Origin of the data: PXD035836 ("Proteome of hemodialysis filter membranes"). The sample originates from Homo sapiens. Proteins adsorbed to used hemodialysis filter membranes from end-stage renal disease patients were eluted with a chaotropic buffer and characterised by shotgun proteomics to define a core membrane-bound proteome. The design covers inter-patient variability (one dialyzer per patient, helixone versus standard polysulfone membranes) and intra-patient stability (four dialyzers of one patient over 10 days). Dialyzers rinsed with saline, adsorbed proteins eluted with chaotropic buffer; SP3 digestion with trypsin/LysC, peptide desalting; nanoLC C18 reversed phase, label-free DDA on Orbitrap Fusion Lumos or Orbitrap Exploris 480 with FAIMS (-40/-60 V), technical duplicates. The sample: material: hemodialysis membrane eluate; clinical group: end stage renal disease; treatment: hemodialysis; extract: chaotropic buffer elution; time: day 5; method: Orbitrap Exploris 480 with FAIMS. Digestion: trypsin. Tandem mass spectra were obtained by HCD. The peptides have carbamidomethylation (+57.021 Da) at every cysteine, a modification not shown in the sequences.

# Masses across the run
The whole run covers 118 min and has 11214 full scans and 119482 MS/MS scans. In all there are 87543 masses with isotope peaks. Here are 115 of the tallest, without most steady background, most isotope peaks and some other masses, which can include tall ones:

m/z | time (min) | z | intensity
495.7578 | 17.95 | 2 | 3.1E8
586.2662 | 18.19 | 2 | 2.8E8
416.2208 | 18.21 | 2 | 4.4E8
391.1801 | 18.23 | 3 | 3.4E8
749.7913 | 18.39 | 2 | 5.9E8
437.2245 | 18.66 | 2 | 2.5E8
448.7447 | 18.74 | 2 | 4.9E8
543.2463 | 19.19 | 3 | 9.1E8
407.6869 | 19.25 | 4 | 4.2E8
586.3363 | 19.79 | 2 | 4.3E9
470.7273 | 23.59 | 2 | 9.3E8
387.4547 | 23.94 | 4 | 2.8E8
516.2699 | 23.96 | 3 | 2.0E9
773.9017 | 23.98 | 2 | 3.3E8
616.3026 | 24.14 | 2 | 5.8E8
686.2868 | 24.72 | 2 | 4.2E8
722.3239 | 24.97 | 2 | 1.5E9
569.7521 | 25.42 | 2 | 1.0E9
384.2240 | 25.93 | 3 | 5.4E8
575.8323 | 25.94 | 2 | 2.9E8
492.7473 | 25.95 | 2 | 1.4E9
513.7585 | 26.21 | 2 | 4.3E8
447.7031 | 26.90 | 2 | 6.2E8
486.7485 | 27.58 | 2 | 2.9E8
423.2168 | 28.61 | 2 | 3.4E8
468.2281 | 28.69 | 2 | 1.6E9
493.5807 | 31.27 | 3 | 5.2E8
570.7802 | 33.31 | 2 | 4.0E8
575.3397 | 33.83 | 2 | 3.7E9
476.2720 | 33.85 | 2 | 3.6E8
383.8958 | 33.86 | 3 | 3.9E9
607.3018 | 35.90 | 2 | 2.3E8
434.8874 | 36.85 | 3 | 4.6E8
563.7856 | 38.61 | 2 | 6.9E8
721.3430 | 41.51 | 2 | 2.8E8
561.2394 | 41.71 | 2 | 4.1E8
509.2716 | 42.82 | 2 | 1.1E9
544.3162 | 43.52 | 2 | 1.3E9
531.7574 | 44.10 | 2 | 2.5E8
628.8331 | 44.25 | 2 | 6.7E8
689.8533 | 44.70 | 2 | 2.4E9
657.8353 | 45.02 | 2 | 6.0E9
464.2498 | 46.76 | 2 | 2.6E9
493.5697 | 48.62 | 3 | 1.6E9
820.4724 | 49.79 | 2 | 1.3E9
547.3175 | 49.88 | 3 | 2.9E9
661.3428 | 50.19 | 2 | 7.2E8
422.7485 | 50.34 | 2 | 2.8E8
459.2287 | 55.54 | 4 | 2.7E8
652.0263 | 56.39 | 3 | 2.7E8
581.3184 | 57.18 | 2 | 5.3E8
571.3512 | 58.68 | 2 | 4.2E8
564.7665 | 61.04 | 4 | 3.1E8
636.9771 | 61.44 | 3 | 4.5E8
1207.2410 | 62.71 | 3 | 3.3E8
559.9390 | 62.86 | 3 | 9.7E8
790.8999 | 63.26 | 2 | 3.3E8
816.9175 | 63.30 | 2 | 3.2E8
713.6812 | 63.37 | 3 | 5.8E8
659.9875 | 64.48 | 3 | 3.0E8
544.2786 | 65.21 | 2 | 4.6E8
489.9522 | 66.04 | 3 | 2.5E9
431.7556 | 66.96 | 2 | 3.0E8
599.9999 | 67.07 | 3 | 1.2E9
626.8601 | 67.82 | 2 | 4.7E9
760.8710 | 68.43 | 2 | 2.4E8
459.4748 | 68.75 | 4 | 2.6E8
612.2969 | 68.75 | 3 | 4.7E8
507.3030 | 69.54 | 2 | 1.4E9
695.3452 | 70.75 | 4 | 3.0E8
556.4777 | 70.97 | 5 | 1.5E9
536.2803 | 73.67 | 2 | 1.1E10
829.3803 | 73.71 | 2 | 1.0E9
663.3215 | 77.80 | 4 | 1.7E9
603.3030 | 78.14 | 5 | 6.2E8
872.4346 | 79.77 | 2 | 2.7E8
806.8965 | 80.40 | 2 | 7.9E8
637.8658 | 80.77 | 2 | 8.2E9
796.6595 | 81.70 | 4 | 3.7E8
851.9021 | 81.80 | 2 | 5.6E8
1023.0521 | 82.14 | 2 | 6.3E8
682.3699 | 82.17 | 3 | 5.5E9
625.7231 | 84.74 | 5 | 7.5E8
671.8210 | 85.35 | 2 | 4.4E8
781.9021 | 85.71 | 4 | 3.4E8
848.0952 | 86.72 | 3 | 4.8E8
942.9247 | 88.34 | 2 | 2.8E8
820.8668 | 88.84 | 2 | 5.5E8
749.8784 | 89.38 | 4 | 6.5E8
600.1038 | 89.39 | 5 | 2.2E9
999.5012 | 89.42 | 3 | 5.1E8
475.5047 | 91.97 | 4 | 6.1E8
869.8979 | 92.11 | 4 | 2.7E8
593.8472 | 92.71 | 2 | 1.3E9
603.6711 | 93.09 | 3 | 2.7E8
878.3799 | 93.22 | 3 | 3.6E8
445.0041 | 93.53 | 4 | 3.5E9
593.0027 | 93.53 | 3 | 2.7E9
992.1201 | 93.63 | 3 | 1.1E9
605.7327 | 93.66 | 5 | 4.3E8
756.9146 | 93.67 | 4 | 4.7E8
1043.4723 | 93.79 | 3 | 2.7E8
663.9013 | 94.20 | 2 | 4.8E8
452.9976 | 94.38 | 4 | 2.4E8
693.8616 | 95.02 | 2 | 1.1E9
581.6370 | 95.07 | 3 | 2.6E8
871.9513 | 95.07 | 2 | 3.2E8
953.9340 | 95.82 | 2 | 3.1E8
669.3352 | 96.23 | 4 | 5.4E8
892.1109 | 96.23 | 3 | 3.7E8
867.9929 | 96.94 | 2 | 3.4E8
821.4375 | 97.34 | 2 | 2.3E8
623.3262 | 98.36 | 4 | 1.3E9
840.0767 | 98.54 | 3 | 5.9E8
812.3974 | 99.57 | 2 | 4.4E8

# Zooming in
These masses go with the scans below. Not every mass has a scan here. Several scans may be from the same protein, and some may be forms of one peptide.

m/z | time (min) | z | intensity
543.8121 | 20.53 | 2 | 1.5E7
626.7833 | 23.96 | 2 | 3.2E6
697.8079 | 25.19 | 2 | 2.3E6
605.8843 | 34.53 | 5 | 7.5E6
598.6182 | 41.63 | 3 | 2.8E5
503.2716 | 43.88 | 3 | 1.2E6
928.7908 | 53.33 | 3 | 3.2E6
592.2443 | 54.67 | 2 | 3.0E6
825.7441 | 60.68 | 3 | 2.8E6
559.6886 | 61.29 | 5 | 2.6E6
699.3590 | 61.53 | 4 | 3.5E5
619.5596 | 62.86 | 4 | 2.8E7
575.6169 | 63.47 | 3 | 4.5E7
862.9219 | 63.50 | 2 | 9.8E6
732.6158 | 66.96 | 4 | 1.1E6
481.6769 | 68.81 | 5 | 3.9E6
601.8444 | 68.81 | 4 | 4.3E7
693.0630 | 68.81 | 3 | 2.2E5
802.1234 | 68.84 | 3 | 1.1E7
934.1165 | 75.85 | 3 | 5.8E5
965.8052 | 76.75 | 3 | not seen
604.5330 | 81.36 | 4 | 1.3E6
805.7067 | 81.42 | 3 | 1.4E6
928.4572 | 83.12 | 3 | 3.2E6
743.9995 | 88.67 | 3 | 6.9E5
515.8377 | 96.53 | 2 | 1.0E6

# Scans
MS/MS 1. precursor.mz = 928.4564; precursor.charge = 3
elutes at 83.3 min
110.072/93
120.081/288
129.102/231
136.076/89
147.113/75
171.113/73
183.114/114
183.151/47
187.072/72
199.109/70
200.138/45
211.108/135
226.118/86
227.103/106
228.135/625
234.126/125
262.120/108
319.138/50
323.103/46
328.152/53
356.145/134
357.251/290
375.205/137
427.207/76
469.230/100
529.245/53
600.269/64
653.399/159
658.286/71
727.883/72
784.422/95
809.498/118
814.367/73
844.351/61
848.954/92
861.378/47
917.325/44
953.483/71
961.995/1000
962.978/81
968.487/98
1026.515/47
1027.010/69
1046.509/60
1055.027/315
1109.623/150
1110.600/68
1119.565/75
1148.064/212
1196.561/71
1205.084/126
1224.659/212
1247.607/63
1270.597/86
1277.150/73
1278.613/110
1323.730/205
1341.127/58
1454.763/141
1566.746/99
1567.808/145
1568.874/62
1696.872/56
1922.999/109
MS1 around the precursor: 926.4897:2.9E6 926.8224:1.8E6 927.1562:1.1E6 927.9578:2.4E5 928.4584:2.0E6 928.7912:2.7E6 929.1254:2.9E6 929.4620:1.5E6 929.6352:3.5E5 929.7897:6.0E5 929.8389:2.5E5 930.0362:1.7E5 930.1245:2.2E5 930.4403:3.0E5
Peak assignments: F immonium at 120.081, y1-H2O at 129.102, y1 at 147.113, int GE at 187.072, int EP-CO at 199.109, a2 at 200.138, b2-NH3 at 211.108, int QP at 226.118, int EP at 227.103, b2 at 228.135, int NF-CO at 234.126, int NF at 262.120, int FNG at 319.138, int EPE at 356.145, y3 at 357.251, b3 at 375.205, int PEEL at 469.230, b5-NH3 at 529.245, int PEELM at 600.269, y6 at 653.399, b6-NH3 at 658.286, y12 2+ at 727.883, y13 2+ at 784.422, y7 at 809.498, b8-NH3 at 844.351, y14 2+ at 848.954, b8 at 861.378, y16-NH3 2+ at 953.483, y16 2+ at 961.995, y17 2+ at 1026.515, y17 2+ 13C at 1027.010, y18-NH3 2+ at 1046.509, y18 2+ at 1055.027, y9 at 1109.623, y19 2+ at 1119.565, y20 2+ at 1148.064, y21-NH3 2+ at 1196.561, y21 2+ at 1205.084, y10 at 1224.659, y22 2+ at 1278.613, y11 at 1323.730, y12 at 1454.763, y14 at 1696.872, y16 at 1922.999
Peptide matches:
* LNFNGEGEPEELMVDNWRPAQPLK	near certain, 99%
Protein: Carbonic anhydrase 2 (CA2, P00918)

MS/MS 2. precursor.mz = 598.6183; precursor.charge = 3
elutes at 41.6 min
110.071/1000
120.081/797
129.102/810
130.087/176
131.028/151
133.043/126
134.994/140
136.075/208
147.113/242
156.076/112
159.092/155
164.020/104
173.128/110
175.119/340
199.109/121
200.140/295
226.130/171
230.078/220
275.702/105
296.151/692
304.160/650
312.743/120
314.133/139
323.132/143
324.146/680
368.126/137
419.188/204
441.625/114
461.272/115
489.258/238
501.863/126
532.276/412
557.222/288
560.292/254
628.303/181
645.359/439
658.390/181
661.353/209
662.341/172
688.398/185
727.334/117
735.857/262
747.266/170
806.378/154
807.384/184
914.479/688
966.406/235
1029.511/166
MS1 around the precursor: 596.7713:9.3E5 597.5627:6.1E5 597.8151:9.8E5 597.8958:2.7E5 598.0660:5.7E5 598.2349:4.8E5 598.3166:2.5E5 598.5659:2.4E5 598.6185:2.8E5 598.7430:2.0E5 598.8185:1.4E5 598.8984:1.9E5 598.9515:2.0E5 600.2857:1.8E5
Peak assignments: H immonium at 110.071, W immonium at 159.092, y1 at 175.119, a2 at 296.151, int PSE at 314.133, b2 at 324.146, y4 at 489.258, int PSEQD at 557.222, y5 at 560.292, y6 at 688.398, y13-NH3 2+ at 727.334, y13 2+ at 735.857, y8 at 914.479, y9 at 1029.511
Peptide matches:
* HWPSEQDPEKAWGAR	near certain, 99%
Protein: Proline-rich acidic protein 1 (PRAP1, Q96NZ9)

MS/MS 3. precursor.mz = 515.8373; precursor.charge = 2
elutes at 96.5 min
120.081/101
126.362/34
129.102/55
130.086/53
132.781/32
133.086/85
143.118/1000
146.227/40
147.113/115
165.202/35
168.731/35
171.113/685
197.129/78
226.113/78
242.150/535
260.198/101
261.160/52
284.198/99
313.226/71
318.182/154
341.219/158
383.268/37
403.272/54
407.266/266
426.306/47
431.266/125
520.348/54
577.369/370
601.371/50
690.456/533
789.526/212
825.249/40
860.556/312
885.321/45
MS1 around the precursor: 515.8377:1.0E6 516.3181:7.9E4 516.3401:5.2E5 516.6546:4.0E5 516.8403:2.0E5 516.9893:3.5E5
Peak assignments: F immonium at 120.081, y1-H2O at 129.102, y1-NH3 at 130.086, a2 at 143.118, y1 at 147.113, b2 at 171.113, b3 at 242.150, y2 at 260.198, int IF at 261.160, int LAV at 284.198, a4 at 313.226, int GIF at 318.182, b4 at 341.219, int VLGI at 383.268, y3 at 407.266, int LGIF at 431.266, y4 at 520.348, y5 at 577.369, y6 at 690.456, y7 at 789.526, y8 at 860.556
Peptide matches:
* GLAVLGIFLK	likely, 80%
* GIAVIGIFLK	long shot, 20%
Protein: Carbonic anhydrase 2 (CA2, P00918) (or a close relative)

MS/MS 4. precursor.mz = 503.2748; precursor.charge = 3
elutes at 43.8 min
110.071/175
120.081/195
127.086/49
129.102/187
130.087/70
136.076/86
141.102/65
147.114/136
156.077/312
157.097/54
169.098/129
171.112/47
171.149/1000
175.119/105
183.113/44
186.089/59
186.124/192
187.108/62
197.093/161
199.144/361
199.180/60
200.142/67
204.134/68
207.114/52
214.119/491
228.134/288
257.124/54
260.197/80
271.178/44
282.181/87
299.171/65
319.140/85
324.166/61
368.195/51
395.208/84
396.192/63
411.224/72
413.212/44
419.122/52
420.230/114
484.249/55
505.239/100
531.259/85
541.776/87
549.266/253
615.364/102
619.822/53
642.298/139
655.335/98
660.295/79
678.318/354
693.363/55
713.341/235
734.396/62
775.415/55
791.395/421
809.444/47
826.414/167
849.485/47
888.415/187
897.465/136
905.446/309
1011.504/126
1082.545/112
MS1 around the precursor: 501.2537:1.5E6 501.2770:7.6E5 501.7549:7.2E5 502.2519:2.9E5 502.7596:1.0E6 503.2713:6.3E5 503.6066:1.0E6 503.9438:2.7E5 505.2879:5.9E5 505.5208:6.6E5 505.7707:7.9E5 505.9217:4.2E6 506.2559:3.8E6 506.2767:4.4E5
Peak assignments: -
Peptide matches: no confident match

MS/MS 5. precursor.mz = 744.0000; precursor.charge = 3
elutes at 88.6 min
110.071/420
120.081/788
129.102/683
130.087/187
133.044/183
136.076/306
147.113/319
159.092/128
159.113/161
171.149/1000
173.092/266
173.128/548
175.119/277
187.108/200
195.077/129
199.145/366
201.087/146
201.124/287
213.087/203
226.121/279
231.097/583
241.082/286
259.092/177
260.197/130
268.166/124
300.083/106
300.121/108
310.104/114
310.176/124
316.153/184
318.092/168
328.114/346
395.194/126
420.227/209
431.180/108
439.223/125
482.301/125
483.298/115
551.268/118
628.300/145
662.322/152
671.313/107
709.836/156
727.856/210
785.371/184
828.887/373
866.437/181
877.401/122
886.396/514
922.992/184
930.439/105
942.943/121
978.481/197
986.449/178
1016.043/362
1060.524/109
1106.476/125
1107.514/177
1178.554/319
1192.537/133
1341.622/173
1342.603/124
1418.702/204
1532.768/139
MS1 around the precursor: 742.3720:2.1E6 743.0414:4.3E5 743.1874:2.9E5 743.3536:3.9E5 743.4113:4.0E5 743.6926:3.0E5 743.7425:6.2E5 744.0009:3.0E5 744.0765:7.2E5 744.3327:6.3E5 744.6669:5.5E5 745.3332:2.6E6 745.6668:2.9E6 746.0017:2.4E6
Peak assignments: y1-H2O at 129.102, y1-NH3 at 130.087, C(cam) immonium at 133.044, Y immonium at 136.076, y1 at 147.113, a2 at 231.097, b2-H2O at 241.082, b2 at 259.092, y2 at 260.197, int DSD-H2O at 300.083, int SLD at 316.153, int DSD at 318.092, b3-H2O at 328.114, y3 at 420.227, int LDSD at 431.180, y10 2+ at 671.313, y11 2+ at 727.856, y12 2+ at 785.371, y13 2+ at 828.887, y14-H2O 2+ at 877.401, y14 2+ at 886.396, y15 2+ at 942.943, y16 2+ at 986.449, y8 at 1107.514, y9 at 1178.554, y10 at 1341.622
Peptide matches:
* EESLDSDLYAE(-h2o)LRCM(ox)CIK	likely, 65%
Protein: Platelet basic protein (PPBP, P02775), if the peptide is right

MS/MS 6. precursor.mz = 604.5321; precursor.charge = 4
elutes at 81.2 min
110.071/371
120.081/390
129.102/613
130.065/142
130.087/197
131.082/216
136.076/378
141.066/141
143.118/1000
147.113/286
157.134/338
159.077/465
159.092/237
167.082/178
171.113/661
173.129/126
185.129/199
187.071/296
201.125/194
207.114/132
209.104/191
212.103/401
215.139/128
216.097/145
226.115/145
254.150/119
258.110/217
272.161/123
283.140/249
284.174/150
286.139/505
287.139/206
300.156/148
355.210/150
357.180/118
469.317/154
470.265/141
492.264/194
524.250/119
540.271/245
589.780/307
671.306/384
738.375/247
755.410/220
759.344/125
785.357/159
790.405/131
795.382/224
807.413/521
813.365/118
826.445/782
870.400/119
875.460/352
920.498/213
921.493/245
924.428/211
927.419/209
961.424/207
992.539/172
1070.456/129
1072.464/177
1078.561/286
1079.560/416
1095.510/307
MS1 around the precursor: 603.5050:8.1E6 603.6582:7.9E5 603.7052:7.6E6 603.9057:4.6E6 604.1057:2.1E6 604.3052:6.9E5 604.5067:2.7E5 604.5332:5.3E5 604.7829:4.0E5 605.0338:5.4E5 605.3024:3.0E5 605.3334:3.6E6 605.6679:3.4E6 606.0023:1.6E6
Peak assignments: y1-H2O at 129.102, y1-NH3 at 130.087, Y immonium at 136.076, y1 at 147.113, y9 2+ at 589.780, y10 2+ at 671.306, b7 at 759.344, y12 2+ at 785.357, b9 at 961.424
Peptide matches:
* GKEESLDSDLYAE(-h2o)LRCM(ox)CIK	long shot, 35%
Protein: Platelet basic protein (PPBP, P02775), if the peptide is right

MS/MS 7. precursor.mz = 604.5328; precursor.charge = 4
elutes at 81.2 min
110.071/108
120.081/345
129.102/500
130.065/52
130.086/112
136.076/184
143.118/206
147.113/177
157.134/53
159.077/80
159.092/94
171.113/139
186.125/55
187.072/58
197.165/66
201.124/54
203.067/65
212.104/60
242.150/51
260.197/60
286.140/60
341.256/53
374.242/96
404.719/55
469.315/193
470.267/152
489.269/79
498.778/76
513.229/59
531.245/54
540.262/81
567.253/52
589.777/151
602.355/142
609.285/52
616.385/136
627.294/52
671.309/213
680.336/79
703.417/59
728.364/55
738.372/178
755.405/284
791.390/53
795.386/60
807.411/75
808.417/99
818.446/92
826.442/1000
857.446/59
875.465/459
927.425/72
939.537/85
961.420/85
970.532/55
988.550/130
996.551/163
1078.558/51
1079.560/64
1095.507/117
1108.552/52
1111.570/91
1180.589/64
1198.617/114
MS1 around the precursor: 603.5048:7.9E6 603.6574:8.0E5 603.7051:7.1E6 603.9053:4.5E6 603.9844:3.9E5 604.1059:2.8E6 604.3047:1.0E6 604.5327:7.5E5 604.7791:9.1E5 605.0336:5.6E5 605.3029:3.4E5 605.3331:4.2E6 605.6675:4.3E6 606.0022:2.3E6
Peak assignments: y1-H2O at 129.102, y1-NH3 at 130.086, Y immonium at 136.076, y1 at 147.113, b2 at 186.125, y2 at 260.197, b5-H2O at 513.229, b5 at 531.245, y4 at 567.253, y9 2+ at 589.777, b6-NH3 at 627.294, y10 2+ at 671.309, b9 at 961.420
Peptide matches:
* GKEESLDSDLYAE(-h2o)LRCM(ox)CIK	long shot, 35%
Protein: Platelet basic protein (PPBP, P02775), if the peptide is right

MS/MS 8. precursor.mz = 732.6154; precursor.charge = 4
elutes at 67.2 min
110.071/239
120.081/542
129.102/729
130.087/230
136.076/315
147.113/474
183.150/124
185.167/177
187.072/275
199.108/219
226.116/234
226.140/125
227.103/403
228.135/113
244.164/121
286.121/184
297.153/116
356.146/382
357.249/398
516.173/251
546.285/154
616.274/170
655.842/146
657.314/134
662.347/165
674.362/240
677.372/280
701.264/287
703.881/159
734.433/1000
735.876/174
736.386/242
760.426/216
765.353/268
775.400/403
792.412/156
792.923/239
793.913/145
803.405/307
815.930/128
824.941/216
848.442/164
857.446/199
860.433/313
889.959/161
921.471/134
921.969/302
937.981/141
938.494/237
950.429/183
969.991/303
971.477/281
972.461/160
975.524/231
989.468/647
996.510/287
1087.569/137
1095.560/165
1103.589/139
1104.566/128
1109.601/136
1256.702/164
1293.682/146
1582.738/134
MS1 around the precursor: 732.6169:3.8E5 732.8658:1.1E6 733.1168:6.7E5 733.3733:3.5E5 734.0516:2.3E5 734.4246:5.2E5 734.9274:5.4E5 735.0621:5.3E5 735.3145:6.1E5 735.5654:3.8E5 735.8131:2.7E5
Peak assignments: F immonium at 120.081, y1-H2O at 129.102, y1-NH3 at 130.087, y1 at 147.113, int PAQ at 297.153, int EPE at 356.146, y3 at 357.249, b6 at 674.362, y12-CH4SO 2+ at 703.881, y12 2+ at 735.876, b7 at 803.405, b8 at 860.433, y15 2+ at 921.471, y16 2+ at 969.991, b9 at 989.468
Peptide matches:
* KLNFNGEGEPEELM(ox)VDNWRPAQPLK	very likely, 90%
Protein: Carbonic anhydrase 2 (CA2, P00918)

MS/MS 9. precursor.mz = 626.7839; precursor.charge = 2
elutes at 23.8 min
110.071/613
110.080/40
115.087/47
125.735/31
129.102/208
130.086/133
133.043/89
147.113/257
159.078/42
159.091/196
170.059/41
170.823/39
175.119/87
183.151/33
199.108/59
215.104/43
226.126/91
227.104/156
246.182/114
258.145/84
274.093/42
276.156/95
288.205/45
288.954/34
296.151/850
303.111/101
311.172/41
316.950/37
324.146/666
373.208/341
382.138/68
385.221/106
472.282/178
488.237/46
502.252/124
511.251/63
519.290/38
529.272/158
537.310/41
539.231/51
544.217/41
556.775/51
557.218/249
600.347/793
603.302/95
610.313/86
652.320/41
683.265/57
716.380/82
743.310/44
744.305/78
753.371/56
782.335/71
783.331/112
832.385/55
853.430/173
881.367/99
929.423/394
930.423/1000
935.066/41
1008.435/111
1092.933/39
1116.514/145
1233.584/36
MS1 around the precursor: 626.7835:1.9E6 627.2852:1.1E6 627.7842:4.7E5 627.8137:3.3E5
Relative to scan 2, the neutral mass is about 541.28 Da lighter. The peaks in common include scan 2's b2. Moved by the same mass: scan 2's y6 to 147.113 (y1 here), y8 to 373.208 (y3 here), y9 to 488.237 (y4 here).
Peak assignments: H immonium at 110.071, y1-H2O at 129.102, y1-NH3 at 130.086, y1 at 147.113, W immonium at 159.091, y2-H2O at 258.145, y2 at 276.156, a2 at 296.151, b2 at 324.146, y3 at 373.208, y4 at 488.237, int PSEQD at 557.218, y8 at 929.423
Peptide matches:
* HWPSEQDPEK	near certain, 99%
Protein: Proline-rich acidic protein 1 (PRAP1, Q96NZ9)

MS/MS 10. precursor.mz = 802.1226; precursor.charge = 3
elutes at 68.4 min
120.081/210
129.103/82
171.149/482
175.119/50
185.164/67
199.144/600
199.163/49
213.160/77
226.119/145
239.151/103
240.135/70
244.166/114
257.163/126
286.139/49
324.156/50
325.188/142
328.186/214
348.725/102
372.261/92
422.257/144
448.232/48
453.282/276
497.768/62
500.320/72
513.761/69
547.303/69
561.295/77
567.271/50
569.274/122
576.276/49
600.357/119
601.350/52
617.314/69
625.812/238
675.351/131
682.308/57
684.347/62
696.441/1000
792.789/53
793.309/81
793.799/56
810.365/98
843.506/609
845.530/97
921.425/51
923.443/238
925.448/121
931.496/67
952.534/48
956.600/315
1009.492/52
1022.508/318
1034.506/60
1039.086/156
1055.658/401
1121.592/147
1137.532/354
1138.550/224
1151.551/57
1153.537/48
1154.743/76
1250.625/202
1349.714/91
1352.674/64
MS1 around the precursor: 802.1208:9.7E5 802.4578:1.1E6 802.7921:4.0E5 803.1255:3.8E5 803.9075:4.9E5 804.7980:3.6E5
Peak assignments: F immonium at 120.081, y1-H2O at 129.103, a2 at 171.149, int LV-CO at 185.164, b2 at 199.144, int LV at 213.160, y2 at 244.166, int QK at 257.163, int EPP at 324.156, int PVQ at 325.188, b3 at 328.186, y6 2+ at 348.725, y3 at 372.261, y7 2+ at 422.257, int PVQK at 453.282, y4 at 500.320, b10 2+ at 569.274, b11-NH3 2+ at 617.314, b11 2+ at 625.812, b12 2+ at 675.351, int PPEKDD at 682.308, y6 at 696.441, y7 at 843.506, y8 at 956.600, b9 at 1009.492, y18 2+ at 1039.086, y9 at 1055.658, b10 at 1137.532, y10 at 1154.743, b11 at 1250.625, b12 at 1349.714
Peptide matches:
* VVEPPEKDDQLVVLFPVQKPK	near certain, 99%
Protein: Proline-rich acidic protein 1 (PRAP1, Q96NZ9)

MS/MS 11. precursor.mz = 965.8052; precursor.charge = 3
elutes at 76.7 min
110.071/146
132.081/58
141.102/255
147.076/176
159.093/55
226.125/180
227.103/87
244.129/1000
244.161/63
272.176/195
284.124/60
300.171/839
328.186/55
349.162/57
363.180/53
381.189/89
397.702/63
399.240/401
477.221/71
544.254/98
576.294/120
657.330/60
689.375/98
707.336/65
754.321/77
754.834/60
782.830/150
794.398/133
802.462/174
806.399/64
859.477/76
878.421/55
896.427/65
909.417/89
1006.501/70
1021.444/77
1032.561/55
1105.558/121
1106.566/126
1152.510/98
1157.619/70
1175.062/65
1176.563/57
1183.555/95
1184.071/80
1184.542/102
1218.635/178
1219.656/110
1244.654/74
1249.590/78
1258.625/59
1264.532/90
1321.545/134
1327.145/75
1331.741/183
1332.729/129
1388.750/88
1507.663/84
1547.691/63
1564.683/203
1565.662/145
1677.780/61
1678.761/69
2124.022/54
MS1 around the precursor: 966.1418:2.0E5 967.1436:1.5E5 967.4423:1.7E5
Peak assignments: H immonium at 110.071, y1 at 147.076, W immonium at 159.093, y2-NH3 at 227.103, y2 at 244.129, a2 at 272.176, int GPE at 284.124, b2 at 300.171, int PNH at 349.162, y3-H2O at 363.180, y3 at 381.189, y6 2+ at 397.702, b3 at 399.240, int PNHQ at 477.221, y4 at 544.254, y5 at 657.330, int PNHQVL at 689.375, y12 2+ at 754.321, y13 2+ at 782.830, y6 at 794.398, b7 at 878.421, y7 at 909.417, b8 at 1006.501, b9 at 1105.558, b9 13C at 1106.566, y9 at 1152.510, y20-NH3 2+ at 1175.062, b20 2+ at 1176.563, y20 2+ at 1183.555, b10 at 1218.635, b21-NH3 2+ at 1249.590, y10-NH3 at 1264.532, b11 at 1331.741, b12 at 1388.750, y12 at 1507.663, y13 at 1564.683, y14 at 1677.780
Peptide matches:
* LWVMPNHQVLLGPEEDQDHIYHPQ	near certain, 99%
Protein: Proline-rich acidic protein 1 (PRAP1, Q96NZ9)

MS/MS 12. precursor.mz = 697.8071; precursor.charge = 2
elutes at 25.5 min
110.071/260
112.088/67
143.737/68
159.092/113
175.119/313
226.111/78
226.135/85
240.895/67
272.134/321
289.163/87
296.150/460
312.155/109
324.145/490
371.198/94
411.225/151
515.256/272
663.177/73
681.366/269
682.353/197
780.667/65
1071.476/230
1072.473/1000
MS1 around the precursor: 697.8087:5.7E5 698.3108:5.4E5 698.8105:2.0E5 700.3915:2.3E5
Peak assignments: H immonium at 110.071, R-NH3 immonium at 112.088, W immonium at 159.092, y1 at 175.119, y2-NH3 at 272.134, y2 at 289.163, a2 at 296.150, b2 at 324.145, y4 at 515.256, y9 at 1071.476
Peptide matches:
* HWPSEQDPENR	very likely, 85%
Protein: a variant or close relative of Proline-rich acidic protein 1 (PRAP1, Q96NZ9)

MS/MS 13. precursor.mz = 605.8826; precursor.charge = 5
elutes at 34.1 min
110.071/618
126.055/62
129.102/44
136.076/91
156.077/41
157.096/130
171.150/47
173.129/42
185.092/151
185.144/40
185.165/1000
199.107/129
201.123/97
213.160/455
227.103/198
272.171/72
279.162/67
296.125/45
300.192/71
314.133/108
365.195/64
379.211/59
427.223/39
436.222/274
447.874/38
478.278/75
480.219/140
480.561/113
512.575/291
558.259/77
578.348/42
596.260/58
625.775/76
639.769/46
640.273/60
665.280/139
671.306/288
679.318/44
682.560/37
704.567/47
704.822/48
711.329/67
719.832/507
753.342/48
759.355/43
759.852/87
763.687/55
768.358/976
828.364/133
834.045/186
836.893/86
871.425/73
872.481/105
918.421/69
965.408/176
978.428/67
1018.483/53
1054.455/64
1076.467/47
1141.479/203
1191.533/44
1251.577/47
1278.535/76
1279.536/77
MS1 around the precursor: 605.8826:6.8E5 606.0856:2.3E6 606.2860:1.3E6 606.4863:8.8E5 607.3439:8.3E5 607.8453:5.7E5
Peak assignments: H immonium at 110.071, Y immonium at 136.076, int SP-CO at 157.096, int LS-CO at 173.129, int SP at 185.092, a2 at 185.165, int PE-CO at 199.107, int LS at 201.123, b2 at 213.160, int PE at 227.103, y2 at 272.171, y4 2+ at 279.162, int SPE-H2O at 296.125, b3 at 300.192, int SPE at 314.133, y7 2+ at 436.222, y11 3+ at 447.874, y12 3+ at 480.219, y13 3+ at 512.575, y9 2+ at 558.259, int PPPEED at 665.280, y11 2+ at 671.306, y17 3+ at 679.318, y12 2+ at 719.832, y13-H2O 2+ at 759.355, y13-NH3 2+ at 759.852, y13 2+ at 768.358, y21 3+ at 834.045, y14 2+ at 836.893, y15 2+ at 918.421, y17 2+ at 1018.483
Peptide matches:
* VLSPEPDHDSLYHPPPEEDQGEERPR	near certain, 99%
Protein: Proline-rich acidic protein 1 (PRAP1, Q96NZ9)

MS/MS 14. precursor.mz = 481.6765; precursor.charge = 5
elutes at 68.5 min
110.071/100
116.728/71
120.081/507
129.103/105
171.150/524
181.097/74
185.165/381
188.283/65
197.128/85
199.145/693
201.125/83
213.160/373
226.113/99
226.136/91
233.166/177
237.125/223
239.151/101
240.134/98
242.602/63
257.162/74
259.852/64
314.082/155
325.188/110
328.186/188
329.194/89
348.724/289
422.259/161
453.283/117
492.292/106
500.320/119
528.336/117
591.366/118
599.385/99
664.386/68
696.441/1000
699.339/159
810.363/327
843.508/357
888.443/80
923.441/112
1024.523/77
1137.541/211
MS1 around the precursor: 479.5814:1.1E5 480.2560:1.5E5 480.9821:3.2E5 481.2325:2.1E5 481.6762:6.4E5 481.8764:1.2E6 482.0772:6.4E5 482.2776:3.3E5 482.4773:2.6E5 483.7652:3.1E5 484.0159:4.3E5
The same neutral mass as scan 10, in a different charge state and at about the same time. Shared peaks include that scan's b2, b3, b10, y4, y6, y6 2+, y7 and y7 2+.
Peak assignments: F immonium at 120.081, y1-H2O at 129.103, a2 at 171.150, int LV-CO at 185.165, int PV at 197.128, b2 at 199.145, int LV at 213.160, int QK at 257.162, int PVQ at 325.188, b3 at 328.186, y6 2+ at 348.724, y7 2+ at 422.259, int PVQK at 453.283, y4 at 500.320, y9 2+ at 528.336, y5 at 599.385, y6 at 696.441, y7 at 843.508, b10 at 1137.541
Peptide matches:
* VVEPPEKDDQLVVLFPVQKPK	very likely, 90%
Protein: Proline-rich acidic protein 1 (PRAP1, Q96NZ9)

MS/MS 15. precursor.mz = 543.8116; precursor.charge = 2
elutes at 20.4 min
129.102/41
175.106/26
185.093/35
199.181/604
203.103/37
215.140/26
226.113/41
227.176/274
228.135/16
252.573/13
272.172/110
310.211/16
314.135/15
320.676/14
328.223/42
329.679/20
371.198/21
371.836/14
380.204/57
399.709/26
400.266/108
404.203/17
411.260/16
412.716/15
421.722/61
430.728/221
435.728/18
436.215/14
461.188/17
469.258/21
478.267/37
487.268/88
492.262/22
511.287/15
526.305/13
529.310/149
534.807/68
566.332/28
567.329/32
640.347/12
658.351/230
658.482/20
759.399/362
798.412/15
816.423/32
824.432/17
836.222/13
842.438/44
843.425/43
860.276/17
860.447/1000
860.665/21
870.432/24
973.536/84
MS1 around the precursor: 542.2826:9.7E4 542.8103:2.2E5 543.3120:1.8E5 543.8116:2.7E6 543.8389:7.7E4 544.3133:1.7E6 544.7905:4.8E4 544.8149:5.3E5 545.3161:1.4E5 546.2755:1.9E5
Peak assignments: int TT-CO at 175.106, int TT-H2O at 185.093, a2 at 199.181, int TT at 203.103, int LT at 215.140, b2 at 227.176, y2 at 272.172, b3-H2O at 310.211, y5-H2O 2+ at 320.676, b3 at 328.223, y5 2+ at 329.679, y6-H2O 2+ at 371.198, y6 2+ at 380.204, y3 at 400.266, b4-H2O at 411.260, y7-H2O 2+ at 421.722, y7 2+ at 430.728, int TTEE at 461.188, y8-H2O 2+ at 478.267, y8 2+ at 487.268, y4 at 529.310, p-H2O 2+ at 534.807, y5-H2O at 640.347, y5 at 658.351, y6 at 759.399, y7-H2O at 842.438, y7-NH3 at 843.425, y7 at 860.447, y8 at 973.536
Peptide matches:
* LLTTEEKPR	near certain, 99%
Protein: Proline-rich acidic protein 1 (PRAP1, Q96NZ9)

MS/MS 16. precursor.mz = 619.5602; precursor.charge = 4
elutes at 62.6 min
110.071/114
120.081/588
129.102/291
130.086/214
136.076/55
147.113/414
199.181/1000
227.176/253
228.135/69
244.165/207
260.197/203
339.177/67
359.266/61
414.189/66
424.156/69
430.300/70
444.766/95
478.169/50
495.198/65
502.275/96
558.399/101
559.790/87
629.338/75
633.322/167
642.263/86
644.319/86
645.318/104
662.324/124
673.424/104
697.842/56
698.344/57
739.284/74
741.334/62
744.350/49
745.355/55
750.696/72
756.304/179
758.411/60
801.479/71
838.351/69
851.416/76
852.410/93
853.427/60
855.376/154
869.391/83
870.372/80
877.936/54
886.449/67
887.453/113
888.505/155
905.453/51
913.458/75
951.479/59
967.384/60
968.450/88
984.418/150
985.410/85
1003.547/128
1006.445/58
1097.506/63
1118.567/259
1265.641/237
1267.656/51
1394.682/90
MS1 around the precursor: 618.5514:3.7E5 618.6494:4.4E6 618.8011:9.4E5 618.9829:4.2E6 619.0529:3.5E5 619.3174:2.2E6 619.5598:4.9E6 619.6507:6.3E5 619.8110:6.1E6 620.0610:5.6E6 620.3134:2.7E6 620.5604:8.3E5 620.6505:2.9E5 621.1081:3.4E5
Peak assignments: H immonium at 110.071, F immonium at 120.081, y1-H2O at 129.102, y1-NH3 at 130.086, y1 at 147.113, a2 at 199.181, b2 at 227.176, int LN at 228.135, y2 at 260.197, y3 at 359.266, int NN(deam)GH at 424.156, y4 at 430.300, y8 2+ at 444.766, y9 2+ at 502.275, y5 at 558.399, y10 2+ at 559.790, y11 2+ at 633.322, y6 at 673.424, y12 2+ at 697.842, y12 2+ 13C at 698.344, y7 at 801.479, b8-NH3 at 851.416, y15 2+ at 877.936, y8 at 888.505, y16 2+ at 913.458, y9 at 1003.547, y10 at 1118.567, y11 at 1265.641, y12 at 1394.682
Peptide matches:
* ILNN(deam)GHAFNVEFDDSQDKAVLK	likely, 80%
* ILN(deam)NGHAFNVEFDDSQDKAVLK	long shot, 15%
Protein: Carbonic anhydrase 2 (CA2, P00918)

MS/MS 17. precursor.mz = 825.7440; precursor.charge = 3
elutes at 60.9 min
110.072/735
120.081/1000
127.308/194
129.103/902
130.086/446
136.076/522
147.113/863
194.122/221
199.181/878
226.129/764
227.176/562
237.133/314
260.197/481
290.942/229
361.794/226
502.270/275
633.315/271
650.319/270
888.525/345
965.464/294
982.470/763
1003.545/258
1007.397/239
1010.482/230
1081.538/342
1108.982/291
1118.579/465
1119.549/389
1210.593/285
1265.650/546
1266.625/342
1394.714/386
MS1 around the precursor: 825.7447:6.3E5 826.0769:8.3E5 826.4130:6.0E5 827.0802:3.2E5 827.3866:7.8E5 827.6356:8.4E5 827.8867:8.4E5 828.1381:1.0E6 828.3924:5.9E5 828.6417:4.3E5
Peak assignments: H immonium at 110.072, F immonium at 120.081, y1-H2O at 129.103, y1-NH3 at 130.086, y1 at 147.113, a2 at 199.181, b2 at 227.176, y2 at 260.197, y9 2+ at 502.270, y11 2+ at 633.315, b6 at 650.319, y8 at 888.525, b9-NH3 at 965.464, b9 at 982.470, y9 at 1003.545, y18 2+ at 1010.482, b10 at 1081.538, y10 at 1118.579, b11 at 1210.593, y11 at 1265.650
Peptide matches:
* ILNN(deam)GHAFNVEFDDSQDKAVLK	likely, 80%
* ILN(deam)NGHAFNVEFDDSQDKAVLK	long shot, 15%
Protein: Carbonic anhydrase 2 (CA2, P00918)

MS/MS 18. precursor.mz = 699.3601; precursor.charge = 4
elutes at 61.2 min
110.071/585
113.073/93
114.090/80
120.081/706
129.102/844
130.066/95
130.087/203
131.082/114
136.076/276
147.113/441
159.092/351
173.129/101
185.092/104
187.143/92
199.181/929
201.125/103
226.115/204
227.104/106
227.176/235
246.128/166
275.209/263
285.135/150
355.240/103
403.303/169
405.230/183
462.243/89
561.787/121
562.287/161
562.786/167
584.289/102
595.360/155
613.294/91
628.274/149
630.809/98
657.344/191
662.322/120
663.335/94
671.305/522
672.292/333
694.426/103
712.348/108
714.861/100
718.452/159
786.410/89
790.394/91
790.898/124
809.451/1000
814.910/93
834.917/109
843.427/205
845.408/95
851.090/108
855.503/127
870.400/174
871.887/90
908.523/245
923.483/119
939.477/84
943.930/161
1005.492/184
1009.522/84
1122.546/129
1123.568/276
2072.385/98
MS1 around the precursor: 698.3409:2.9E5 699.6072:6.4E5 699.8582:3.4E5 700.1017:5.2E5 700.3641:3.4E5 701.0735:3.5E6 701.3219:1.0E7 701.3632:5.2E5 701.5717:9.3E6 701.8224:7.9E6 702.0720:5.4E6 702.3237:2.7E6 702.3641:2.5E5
Peak assignments: H immonium at 110.071, F immonium at 120.081, y1-H2O at 129.102, y1-NH3 at 130.087, y1 at 147.113, W immonium at 159.092, a2 at 199.181, b2 at 227.176, y2 at 275.209, b3 at 355.240, y3 at 403.303, b7 2+ at 462.243, y12 2+ at 657.344, y13 2+ at 714.861, y6 at 718.452, y15 2+ at 814.910, y16-NH3 2+ at 834.917, y16 2+ at 843.427, y7 at 855.503, b7 at 923.483
Peptide matches:
* LIQFHFHWGSLDGQGSEHTVDKKK	near certain, 99%
Protein: Carbonic anhydrase 2 (CA2, P00918)

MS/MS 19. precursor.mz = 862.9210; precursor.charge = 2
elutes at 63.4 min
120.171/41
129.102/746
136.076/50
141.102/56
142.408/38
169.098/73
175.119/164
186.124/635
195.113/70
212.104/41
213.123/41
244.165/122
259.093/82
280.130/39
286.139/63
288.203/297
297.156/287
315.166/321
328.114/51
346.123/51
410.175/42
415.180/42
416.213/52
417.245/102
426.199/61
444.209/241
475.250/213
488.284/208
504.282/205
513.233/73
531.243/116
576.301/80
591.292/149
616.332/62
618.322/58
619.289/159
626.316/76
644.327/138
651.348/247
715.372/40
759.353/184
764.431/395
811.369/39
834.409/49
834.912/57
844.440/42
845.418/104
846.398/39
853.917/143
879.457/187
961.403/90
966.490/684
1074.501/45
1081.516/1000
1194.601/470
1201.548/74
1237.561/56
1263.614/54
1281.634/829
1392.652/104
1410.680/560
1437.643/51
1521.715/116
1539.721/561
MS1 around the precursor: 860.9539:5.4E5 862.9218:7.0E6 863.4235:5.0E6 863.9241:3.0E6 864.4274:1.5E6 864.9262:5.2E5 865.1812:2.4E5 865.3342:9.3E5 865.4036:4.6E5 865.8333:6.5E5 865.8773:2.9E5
Peak assignments: Y immonium at 136.076, b2-NH3 at 169.098, y1 at 175.119, b2 at 186.124, int EE at 259.093, y2 at 288.203, b3-H2O at 297.156, b3 at 315.166, int EES-H2O at 328.114, int EES at 346.123, b8-NH3 2+ at 415.180, a4 at 416.213, y3 at 417.245, b4-H2O at 426.199, b4 at 444.209, y4 at 488.284, b5-H2O at 513.233, b5 at 531.243, a6 at 616.332, b11 2+ at 619.289, b6-H2O at 626.316, b6 at 644.327, y5 at 651.348, b7 at 759.353, y6 at 764.431, y14 2+ at 834.409, y14 2+ 13C at 834.912, p-H2O 2+ at 853.917, y7 at 879.457, b9 at 961.403, y8 at 966.490, b10 at 1074.501, y9 at 1081.516, y10 at 1194.601, b11 at 1237.561, y11-H2O at 1263.614, y11 at 1281.634, y12-H2O at 1392.652, y12 at 1410.680, b13 at 1437.643, y13-H2O at 1521.715, y13 at 1539.721
Peptide matches:
* GKEESLDSDLYAELR	near certain, 99%
Protein: Platelet basic protein (PPBP, P02775)

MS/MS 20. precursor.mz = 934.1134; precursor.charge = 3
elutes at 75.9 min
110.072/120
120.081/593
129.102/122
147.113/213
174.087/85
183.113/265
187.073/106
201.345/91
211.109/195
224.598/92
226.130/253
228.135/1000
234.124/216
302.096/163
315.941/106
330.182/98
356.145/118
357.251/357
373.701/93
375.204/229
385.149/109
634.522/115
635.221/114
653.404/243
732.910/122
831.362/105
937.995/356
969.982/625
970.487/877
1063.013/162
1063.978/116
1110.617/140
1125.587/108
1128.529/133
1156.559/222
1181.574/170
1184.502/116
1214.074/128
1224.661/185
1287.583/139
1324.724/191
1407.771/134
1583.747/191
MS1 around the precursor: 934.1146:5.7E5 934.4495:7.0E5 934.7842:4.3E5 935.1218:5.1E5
Compared with scan 1, this peptide measures about 16.97 Da heavier. Recurring here: scan 1's b2, b3, y1, y3 and y6. Moved by the same mass, divided by the ion's charge: that scan's y16 2+ to 970.487, y20 2+ to 1156.559.
Peak assignments: F immonium at 120.081, y1-H2O at 129.102, y1 at 147.113, int GE at 187.073, b2-NH3 at 211.109, b2 at 228.135, int EPE at 356.145, y3 at 357.251, b3 at 375.204, y6 at 653.404, y16 2+ at 970.487, y9 at 1110.617, y20 2+ at 1156.559, y11 at 1324.724
Peptide matches:
* LNFNGEGEPEELM(ox)VDN(deam)WRPAQPLK	toss-up, 60%
* LNFN(deam)GEGEPEELM(ox)VDNWRPAQPLK	long shot, 10%
Protein: Carbonic anhydrase 2 (CA2, P00918), if the peptide is right

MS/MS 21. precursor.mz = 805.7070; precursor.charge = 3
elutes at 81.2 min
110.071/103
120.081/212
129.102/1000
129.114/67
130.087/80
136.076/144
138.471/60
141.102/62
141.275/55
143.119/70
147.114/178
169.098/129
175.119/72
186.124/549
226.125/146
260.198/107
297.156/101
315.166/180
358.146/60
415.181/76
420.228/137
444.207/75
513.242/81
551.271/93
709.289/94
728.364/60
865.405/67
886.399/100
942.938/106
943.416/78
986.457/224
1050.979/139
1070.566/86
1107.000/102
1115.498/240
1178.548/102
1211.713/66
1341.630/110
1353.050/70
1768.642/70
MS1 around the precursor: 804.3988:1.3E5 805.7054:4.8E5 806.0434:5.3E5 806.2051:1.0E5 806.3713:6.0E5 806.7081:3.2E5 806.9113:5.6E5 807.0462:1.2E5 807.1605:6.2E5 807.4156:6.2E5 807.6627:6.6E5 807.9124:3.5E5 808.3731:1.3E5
Compared with scan 19, the neutral mass is about 690.27 Da heavier. Recurring here: scan 19's b2, b3 and b4. Shifted by that mass: that scan's y4 to 1178.548 (y9 here), y5 to 1341.630 (y10 here).
Peak assignments: y1-H2O at 129.102, R immonium at 129.114, y1-NH3 at 130.087, Y immonium at 136.076, y1 at 147.114, b2-NH3 at 169.098, b2 at 186.124, y2 at 260.198, b3-H2O at 297.156, b3 at 315.166, b8-NH3 2+ at 415.181, y3 at 420.228, b4 at 444.207, y14 2+ at 886.399, y15 2+ at 942.938, y16 2+ at 986.457, y17 2+ at 1050.979, y18 2+ at 1115.498, y9 at 1178.548, y10 at 1341.630
Peptide matches:
* GKEESLDSDLYAE(-h2o)LRCM(ox)CIK	likely, 75%
Protein: Platelet basic protein (PPBP, P02775), if the peptide is right

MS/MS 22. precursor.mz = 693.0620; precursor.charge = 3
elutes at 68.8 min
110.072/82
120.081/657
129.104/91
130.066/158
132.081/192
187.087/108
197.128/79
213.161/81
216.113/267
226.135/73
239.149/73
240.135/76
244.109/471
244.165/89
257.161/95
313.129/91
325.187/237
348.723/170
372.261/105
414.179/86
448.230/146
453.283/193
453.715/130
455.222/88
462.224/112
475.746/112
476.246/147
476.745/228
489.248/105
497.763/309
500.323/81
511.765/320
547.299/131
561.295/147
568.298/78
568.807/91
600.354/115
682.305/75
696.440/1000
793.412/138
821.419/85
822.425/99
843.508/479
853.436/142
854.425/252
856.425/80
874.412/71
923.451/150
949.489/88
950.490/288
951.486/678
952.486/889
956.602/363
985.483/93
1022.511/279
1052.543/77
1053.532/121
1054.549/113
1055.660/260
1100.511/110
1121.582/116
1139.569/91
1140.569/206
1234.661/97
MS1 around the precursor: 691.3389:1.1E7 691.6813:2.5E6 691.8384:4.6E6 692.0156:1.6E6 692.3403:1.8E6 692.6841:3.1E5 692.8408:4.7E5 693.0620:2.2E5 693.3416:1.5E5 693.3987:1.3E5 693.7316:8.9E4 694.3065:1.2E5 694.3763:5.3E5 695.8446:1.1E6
Compared with scan 10, this peptide measures about 327.18 Da lighter. Shared peaks include that scan's y2, y3, y4, y6, y6 2+, y7, y8 and y9. Shifted by that mass, divided by the ion's charge: scan 10's b9 to 682.305 (b6 here), b11 to 923.451 (b8 here), b11 2+ to 462.224 (b8 2+ here), b12 to 1022.511 (b9 here), b12 2+ to 511.765 (b9 2+ here).
Peak assignments: F immonium at 120.081, y1-H2O at 129.104, y2 at 244.165, int PVQ at 325.187, y6 2+ at 348.723, y3 at 372.261, int PVQK at 453.283, b8-NH3 2+ at 453.715, b8 2+ at 462.224, y4 at 500.323, b9 2+ at 511.765, b10 2+ at 561.295, b6 at 682.305, y6 at 696.440, y7 at 843.508, b8 at 923.451, y8 at 956.602, b9 at 1022.511, y9 at 1055.660, b10 at 1121.582, b11 at 1234.661
Peptide matches:
* PPEKDDQLVVLFPVQKPK	near certain, 99%
Protein: Proline-rich acidic protein 1 (PRAP1, Q96NZ9)

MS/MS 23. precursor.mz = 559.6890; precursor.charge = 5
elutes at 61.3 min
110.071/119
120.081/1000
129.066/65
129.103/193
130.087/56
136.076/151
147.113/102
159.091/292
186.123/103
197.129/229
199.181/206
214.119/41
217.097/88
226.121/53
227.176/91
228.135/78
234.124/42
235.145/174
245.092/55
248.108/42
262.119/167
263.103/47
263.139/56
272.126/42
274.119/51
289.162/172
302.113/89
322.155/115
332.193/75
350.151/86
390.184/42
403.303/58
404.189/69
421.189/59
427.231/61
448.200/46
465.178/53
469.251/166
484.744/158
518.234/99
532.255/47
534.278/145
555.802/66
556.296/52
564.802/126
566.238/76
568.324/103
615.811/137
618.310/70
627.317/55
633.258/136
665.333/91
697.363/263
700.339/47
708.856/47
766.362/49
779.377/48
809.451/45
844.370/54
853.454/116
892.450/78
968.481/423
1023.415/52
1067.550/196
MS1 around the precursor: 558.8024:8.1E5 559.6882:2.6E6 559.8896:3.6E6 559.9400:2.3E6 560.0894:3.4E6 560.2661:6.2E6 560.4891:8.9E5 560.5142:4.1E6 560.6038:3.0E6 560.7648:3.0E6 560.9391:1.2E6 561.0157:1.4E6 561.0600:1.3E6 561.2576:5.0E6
Same neutral mass as scan 18, in a different charge state and at about the same time. Recurring here: scan 18's b2, y1 and y3.
Peak assignments: H immonium at 110.071, F immonium at 120.081, y1-H2O at 129.103, y1-NH3 at 130.087, y1 at 147.113, W immonium at 159.091, a2 at 199.181, b2 at 227.176, y3 at 403.303, y10-H2O 2+ at 555.802, y10-NH3 2+ at 556.296, y10 2+ at 564.802, b10-H2O 2+ at 618.310, b10 2+ at 627.317
Peptide matches:
* LIQFHFHWGSLDGQGSEHTVDKKK	toss-up, 60%
Protein: Carbonic anhydrase 2 (CA2, P00918), if the peptide is right
Apparently also in the isolation window: FNWYVDGVEVHNAK (3+), giving b2 at 262.119, y3 at 332.193, b3 at 448.200, y4 at 469.251, y5 at 568.324, y6 at 697.363, y8 at 853.454, y9 at 968.481, y10 at 1067.550

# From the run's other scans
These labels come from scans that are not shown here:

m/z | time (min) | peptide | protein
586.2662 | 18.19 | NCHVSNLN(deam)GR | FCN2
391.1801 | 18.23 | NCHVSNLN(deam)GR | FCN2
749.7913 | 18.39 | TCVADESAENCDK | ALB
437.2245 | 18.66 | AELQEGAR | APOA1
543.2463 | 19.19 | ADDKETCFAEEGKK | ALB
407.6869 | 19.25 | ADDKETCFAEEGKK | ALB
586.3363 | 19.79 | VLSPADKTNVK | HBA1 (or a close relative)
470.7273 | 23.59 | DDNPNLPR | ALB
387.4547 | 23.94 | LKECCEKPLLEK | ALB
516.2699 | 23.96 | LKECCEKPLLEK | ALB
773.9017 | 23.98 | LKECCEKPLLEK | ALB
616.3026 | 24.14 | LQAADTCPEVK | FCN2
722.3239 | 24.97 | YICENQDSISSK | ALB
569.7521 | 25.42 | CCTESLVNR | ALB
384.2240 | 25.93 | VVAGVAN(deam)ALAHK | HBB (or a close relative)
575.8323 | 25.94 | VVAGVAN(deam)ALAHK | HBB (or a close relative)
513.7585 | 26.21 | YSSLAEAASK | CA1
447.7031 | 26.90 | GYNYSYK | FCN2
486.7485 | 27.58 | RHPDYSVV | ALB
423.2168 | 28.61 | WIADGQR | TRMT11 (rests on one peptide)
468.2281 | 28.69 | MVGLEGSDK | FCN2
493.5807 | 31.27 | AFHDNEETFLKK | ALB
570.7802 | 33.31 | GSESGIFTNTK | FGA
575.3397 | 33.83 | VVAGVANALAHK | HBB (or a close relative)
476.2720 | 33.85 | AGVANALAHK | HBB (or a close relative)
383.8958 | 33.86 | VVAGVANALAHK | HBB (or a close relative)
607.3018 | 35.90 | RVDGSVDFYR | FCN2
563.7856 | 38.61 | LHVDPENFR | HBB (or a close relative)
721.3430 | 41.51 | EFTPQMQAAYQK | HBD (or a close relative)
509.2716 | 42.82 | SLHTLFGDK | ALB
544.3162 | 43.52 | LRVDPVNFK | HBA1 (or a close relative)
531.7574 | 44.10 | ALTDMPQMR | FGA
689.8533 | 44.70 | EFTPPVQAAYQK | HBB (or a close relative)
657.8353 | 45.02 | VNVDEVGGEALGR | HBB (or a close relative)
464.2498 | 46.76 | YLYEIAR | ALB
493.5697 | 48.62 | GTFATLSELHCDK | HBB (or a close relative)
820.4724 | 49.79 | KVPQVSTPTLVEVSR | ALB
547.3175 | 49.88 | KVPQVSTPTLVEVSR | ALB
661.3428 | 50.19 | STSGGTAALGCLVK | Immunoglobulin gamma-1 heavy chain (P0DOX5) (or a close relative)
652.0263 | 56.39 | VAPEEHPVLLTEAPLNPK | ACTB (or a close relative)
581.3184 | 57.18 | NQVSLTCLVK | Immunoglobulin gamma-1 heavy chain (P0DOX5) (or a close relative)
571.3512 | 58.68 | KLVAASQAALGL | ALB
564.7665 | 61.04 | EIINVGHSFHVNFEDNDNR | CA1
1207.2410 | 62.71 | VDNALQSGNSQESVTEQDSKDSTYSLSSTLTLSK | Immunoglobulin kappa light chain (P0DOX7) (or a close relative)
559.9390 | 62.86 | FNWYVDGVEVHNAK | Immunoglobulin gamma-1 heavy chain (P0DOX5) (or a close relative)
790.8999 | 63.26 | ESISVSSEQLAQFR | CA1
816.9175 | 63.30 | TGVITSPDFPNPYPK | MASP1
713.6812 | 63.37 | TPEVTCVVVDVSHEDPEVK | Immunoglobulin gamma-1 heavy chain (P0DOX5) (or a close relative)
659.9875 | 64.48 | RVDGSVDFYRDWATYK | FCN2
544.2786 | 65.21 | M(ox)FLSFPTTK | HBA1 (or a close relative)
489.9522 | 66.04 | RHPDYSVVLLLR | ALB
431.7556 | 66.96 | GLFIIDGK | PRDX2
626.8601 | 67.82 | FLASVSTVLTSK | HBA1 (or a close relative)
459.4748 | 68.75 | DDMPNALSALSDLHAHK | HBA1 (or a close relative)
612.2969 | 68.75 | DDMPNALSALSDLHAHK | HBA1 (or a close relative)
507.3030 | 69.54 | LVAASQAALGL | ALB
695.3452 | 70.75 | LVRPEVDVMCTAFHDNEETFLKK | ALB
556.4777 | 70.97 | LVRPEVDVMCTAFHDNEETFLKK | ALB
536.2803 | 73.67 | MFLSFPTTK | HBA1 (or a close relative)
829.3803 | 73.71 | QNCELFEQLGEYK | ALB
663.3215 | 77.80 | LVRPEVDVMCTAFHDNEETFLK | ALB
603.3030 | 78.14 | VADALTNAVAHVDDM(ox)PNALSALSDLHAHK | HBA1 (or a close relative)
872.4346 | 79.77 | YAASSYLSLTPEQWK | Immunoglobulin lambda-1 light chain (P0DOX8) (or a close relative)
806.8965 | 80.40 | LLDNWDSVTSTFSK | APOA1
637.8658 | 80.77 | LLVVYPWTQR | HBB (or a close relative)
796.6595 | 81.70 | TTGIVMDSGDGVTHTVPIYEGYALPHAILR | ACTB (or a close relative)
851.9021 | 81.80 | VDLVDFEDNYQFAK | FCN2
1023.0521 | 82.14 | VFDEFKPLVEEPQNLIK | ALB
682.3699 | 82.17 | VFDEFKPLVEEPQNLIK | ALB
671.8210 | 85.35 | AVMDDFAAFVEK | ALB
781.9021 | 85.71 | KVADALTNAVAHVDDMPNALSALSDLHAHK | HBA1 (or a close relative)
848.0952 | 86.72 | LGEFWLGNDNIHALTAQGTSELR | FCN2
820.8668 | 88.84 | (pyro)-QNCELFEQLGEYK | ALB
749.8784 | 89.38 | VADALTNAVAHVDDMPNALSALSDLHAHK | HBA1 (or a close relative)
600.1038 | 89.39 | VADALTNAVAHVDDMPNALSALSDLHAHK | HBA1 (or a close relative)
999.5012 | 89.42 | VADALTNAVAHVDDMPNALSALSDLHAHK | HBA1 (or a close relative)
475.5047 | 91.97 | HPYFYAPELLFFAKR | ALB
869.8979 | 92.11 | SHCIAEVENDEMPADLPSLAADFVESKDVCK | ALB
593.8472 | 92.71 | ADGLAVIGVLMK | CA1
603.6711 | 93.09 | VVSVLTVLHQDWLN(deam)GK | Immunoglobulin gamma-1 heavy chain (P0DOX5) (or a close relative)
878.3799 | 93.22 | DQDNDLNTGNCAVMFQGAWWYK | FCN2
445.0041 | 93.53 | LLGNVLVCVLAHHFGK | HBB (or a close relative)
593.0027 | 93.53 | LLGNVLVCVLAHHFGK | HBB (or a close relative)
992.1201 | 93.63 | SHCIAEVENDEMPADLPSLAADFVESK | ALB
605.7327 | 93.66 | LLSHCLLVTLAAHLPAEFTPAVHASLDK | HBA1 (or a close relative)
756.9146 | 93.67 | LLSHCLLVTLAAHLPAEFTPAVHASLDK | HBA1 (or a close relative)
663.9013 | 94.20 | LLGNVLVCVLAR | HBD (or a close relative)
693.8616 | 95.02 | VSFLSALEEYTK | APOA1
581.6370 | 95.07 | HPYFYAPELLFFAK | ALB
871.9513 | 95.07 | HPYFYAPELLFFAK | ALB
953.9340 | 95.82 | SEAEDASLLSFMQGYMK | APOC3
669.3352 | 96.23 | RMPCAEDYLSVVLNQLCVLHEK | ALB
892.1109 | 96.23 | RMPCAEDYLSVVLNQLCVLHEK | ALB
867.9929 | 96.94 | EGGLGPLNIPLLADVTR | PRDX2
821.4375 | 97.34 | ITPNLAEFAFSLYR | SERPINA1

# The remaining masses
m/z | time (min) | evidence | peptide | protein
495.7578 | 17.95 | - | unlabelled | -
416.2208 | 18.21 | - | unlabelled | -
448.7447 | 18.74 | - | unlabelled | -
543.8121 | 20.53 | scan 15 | LLTTEEKPR | PRAP1
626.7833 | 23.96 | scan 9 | HWPSEQDPEK | PRAP1
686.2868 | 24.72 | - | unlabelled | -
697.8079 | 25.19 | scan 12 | HWPSEQDPENR | a variant or close relative of PRAP1
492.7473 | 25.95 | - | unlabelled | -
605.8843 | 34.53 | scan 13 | VLSPEPDHDSLYHPPPEEDQGEERPR | PRAP1
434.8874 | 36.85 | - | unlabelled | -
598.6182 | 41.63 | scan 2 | HWPSEQDPEKAWGAR | PRAP1
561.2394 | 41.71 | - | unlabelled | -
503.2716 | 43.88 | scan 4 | unlabelled | -
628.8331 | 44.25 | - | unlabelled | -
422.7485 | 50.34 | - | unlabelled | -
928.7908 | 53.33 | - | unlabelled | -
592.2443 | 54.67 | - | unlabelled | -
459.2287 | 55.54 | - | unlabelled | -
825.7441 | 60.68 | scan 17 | ILNN(deam)GHAFNVEFDDSQDKAVLK (site uncertain) | CA2
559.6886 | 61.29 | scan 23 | LIQFHFHWGSLDGQGSEHTVDKKK (uncertain) | CA2, if the peptide is right
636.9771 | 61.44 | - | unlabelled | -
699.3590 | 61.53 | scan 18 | LIQFHFHWGSLDGQGSEHTVDKKK | CA2
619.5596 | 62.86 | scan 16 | ILNN(deam)GHAFNVEFDDSQDKAVLK (site uncertain) | CA2
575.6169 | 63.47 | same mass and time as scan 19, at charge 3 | GKEESLDSDLYAELR | PPBP
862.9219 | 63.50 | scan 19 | GKEESLDSDLYAELR | PPBP
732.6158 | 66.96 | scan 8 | KLNFNGEGEPEELM(ox)VDNWRPAQPLK | CA2
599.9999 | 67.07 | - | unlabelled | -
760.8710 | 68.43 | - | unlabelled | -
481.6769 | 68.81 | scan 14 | VVEPPEKDDQLVVLFPVQKPK | PRAP1
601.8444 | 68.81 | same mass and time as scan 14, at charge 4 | VVEPPEKDDQLVVLFPVQKPK | PRAP1
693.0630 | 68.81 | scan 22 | PPEKDDQLVVLFPVQKPK | PRAP1
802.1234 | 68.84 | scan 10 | VVEPPEKDDQLVVLFPVQKPK | PRAP1
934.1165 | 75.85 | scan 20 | LNFNGEGEPEELM(ox)VDN(deam)WRPAQPLK (uncertain) | CA2, if the peptide is right
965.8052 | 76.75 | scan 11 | LWVMPNHQVLLGPEEDQDHIYHPQ | PRAP1
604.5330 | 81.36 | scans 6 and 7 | GKEESLDSDLYAE(-h2o)LRCM(ox)CIK (only a guess) | PPBP, if the peptide is right
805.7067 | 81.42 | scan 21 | GKEESLDSDLYAE(-h2o)LRCM(ox)CIK (uncertain) | PPBP, if the peptide is right
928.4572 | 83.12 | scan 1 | LNFNGEGEPEELMVDNWRPAQPLK | CA2
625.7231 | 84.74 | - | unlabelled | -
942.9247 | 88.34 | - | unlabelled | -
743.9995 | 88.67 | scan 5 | EESLDSDLYAE(-h2o)LRCM(ox)CIK (uncertain) | PPBP, if the peptide is right
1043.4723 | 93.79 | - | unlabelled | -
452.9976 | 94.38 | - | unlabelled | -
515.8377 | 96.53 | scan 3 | GLAVLGIFLK (I or L uncertain) | CA2 (or a close relative)
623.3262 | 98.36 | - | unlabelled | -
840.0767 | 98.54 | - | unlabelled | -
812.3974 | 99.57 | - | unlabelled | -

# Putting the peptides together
- Scans 1, 3, 8, 16, 17 and 18: 5 peptides of Carbonic anhydrase 2 (CA2, P00918). These scans cover residues 59-80, 90-113, 139-148 and 227-251 of its 260 residues. 1 of the peptides could also come from a close relative. Scans 20 and 23 may belong here too.
- Scans 2, 9, 10, 11, 12, 13, 14, 15 and 22: 8 peptides of Proline-rich acidic protein 1 (PRAP1, Q96NZ9) or of its close relatives.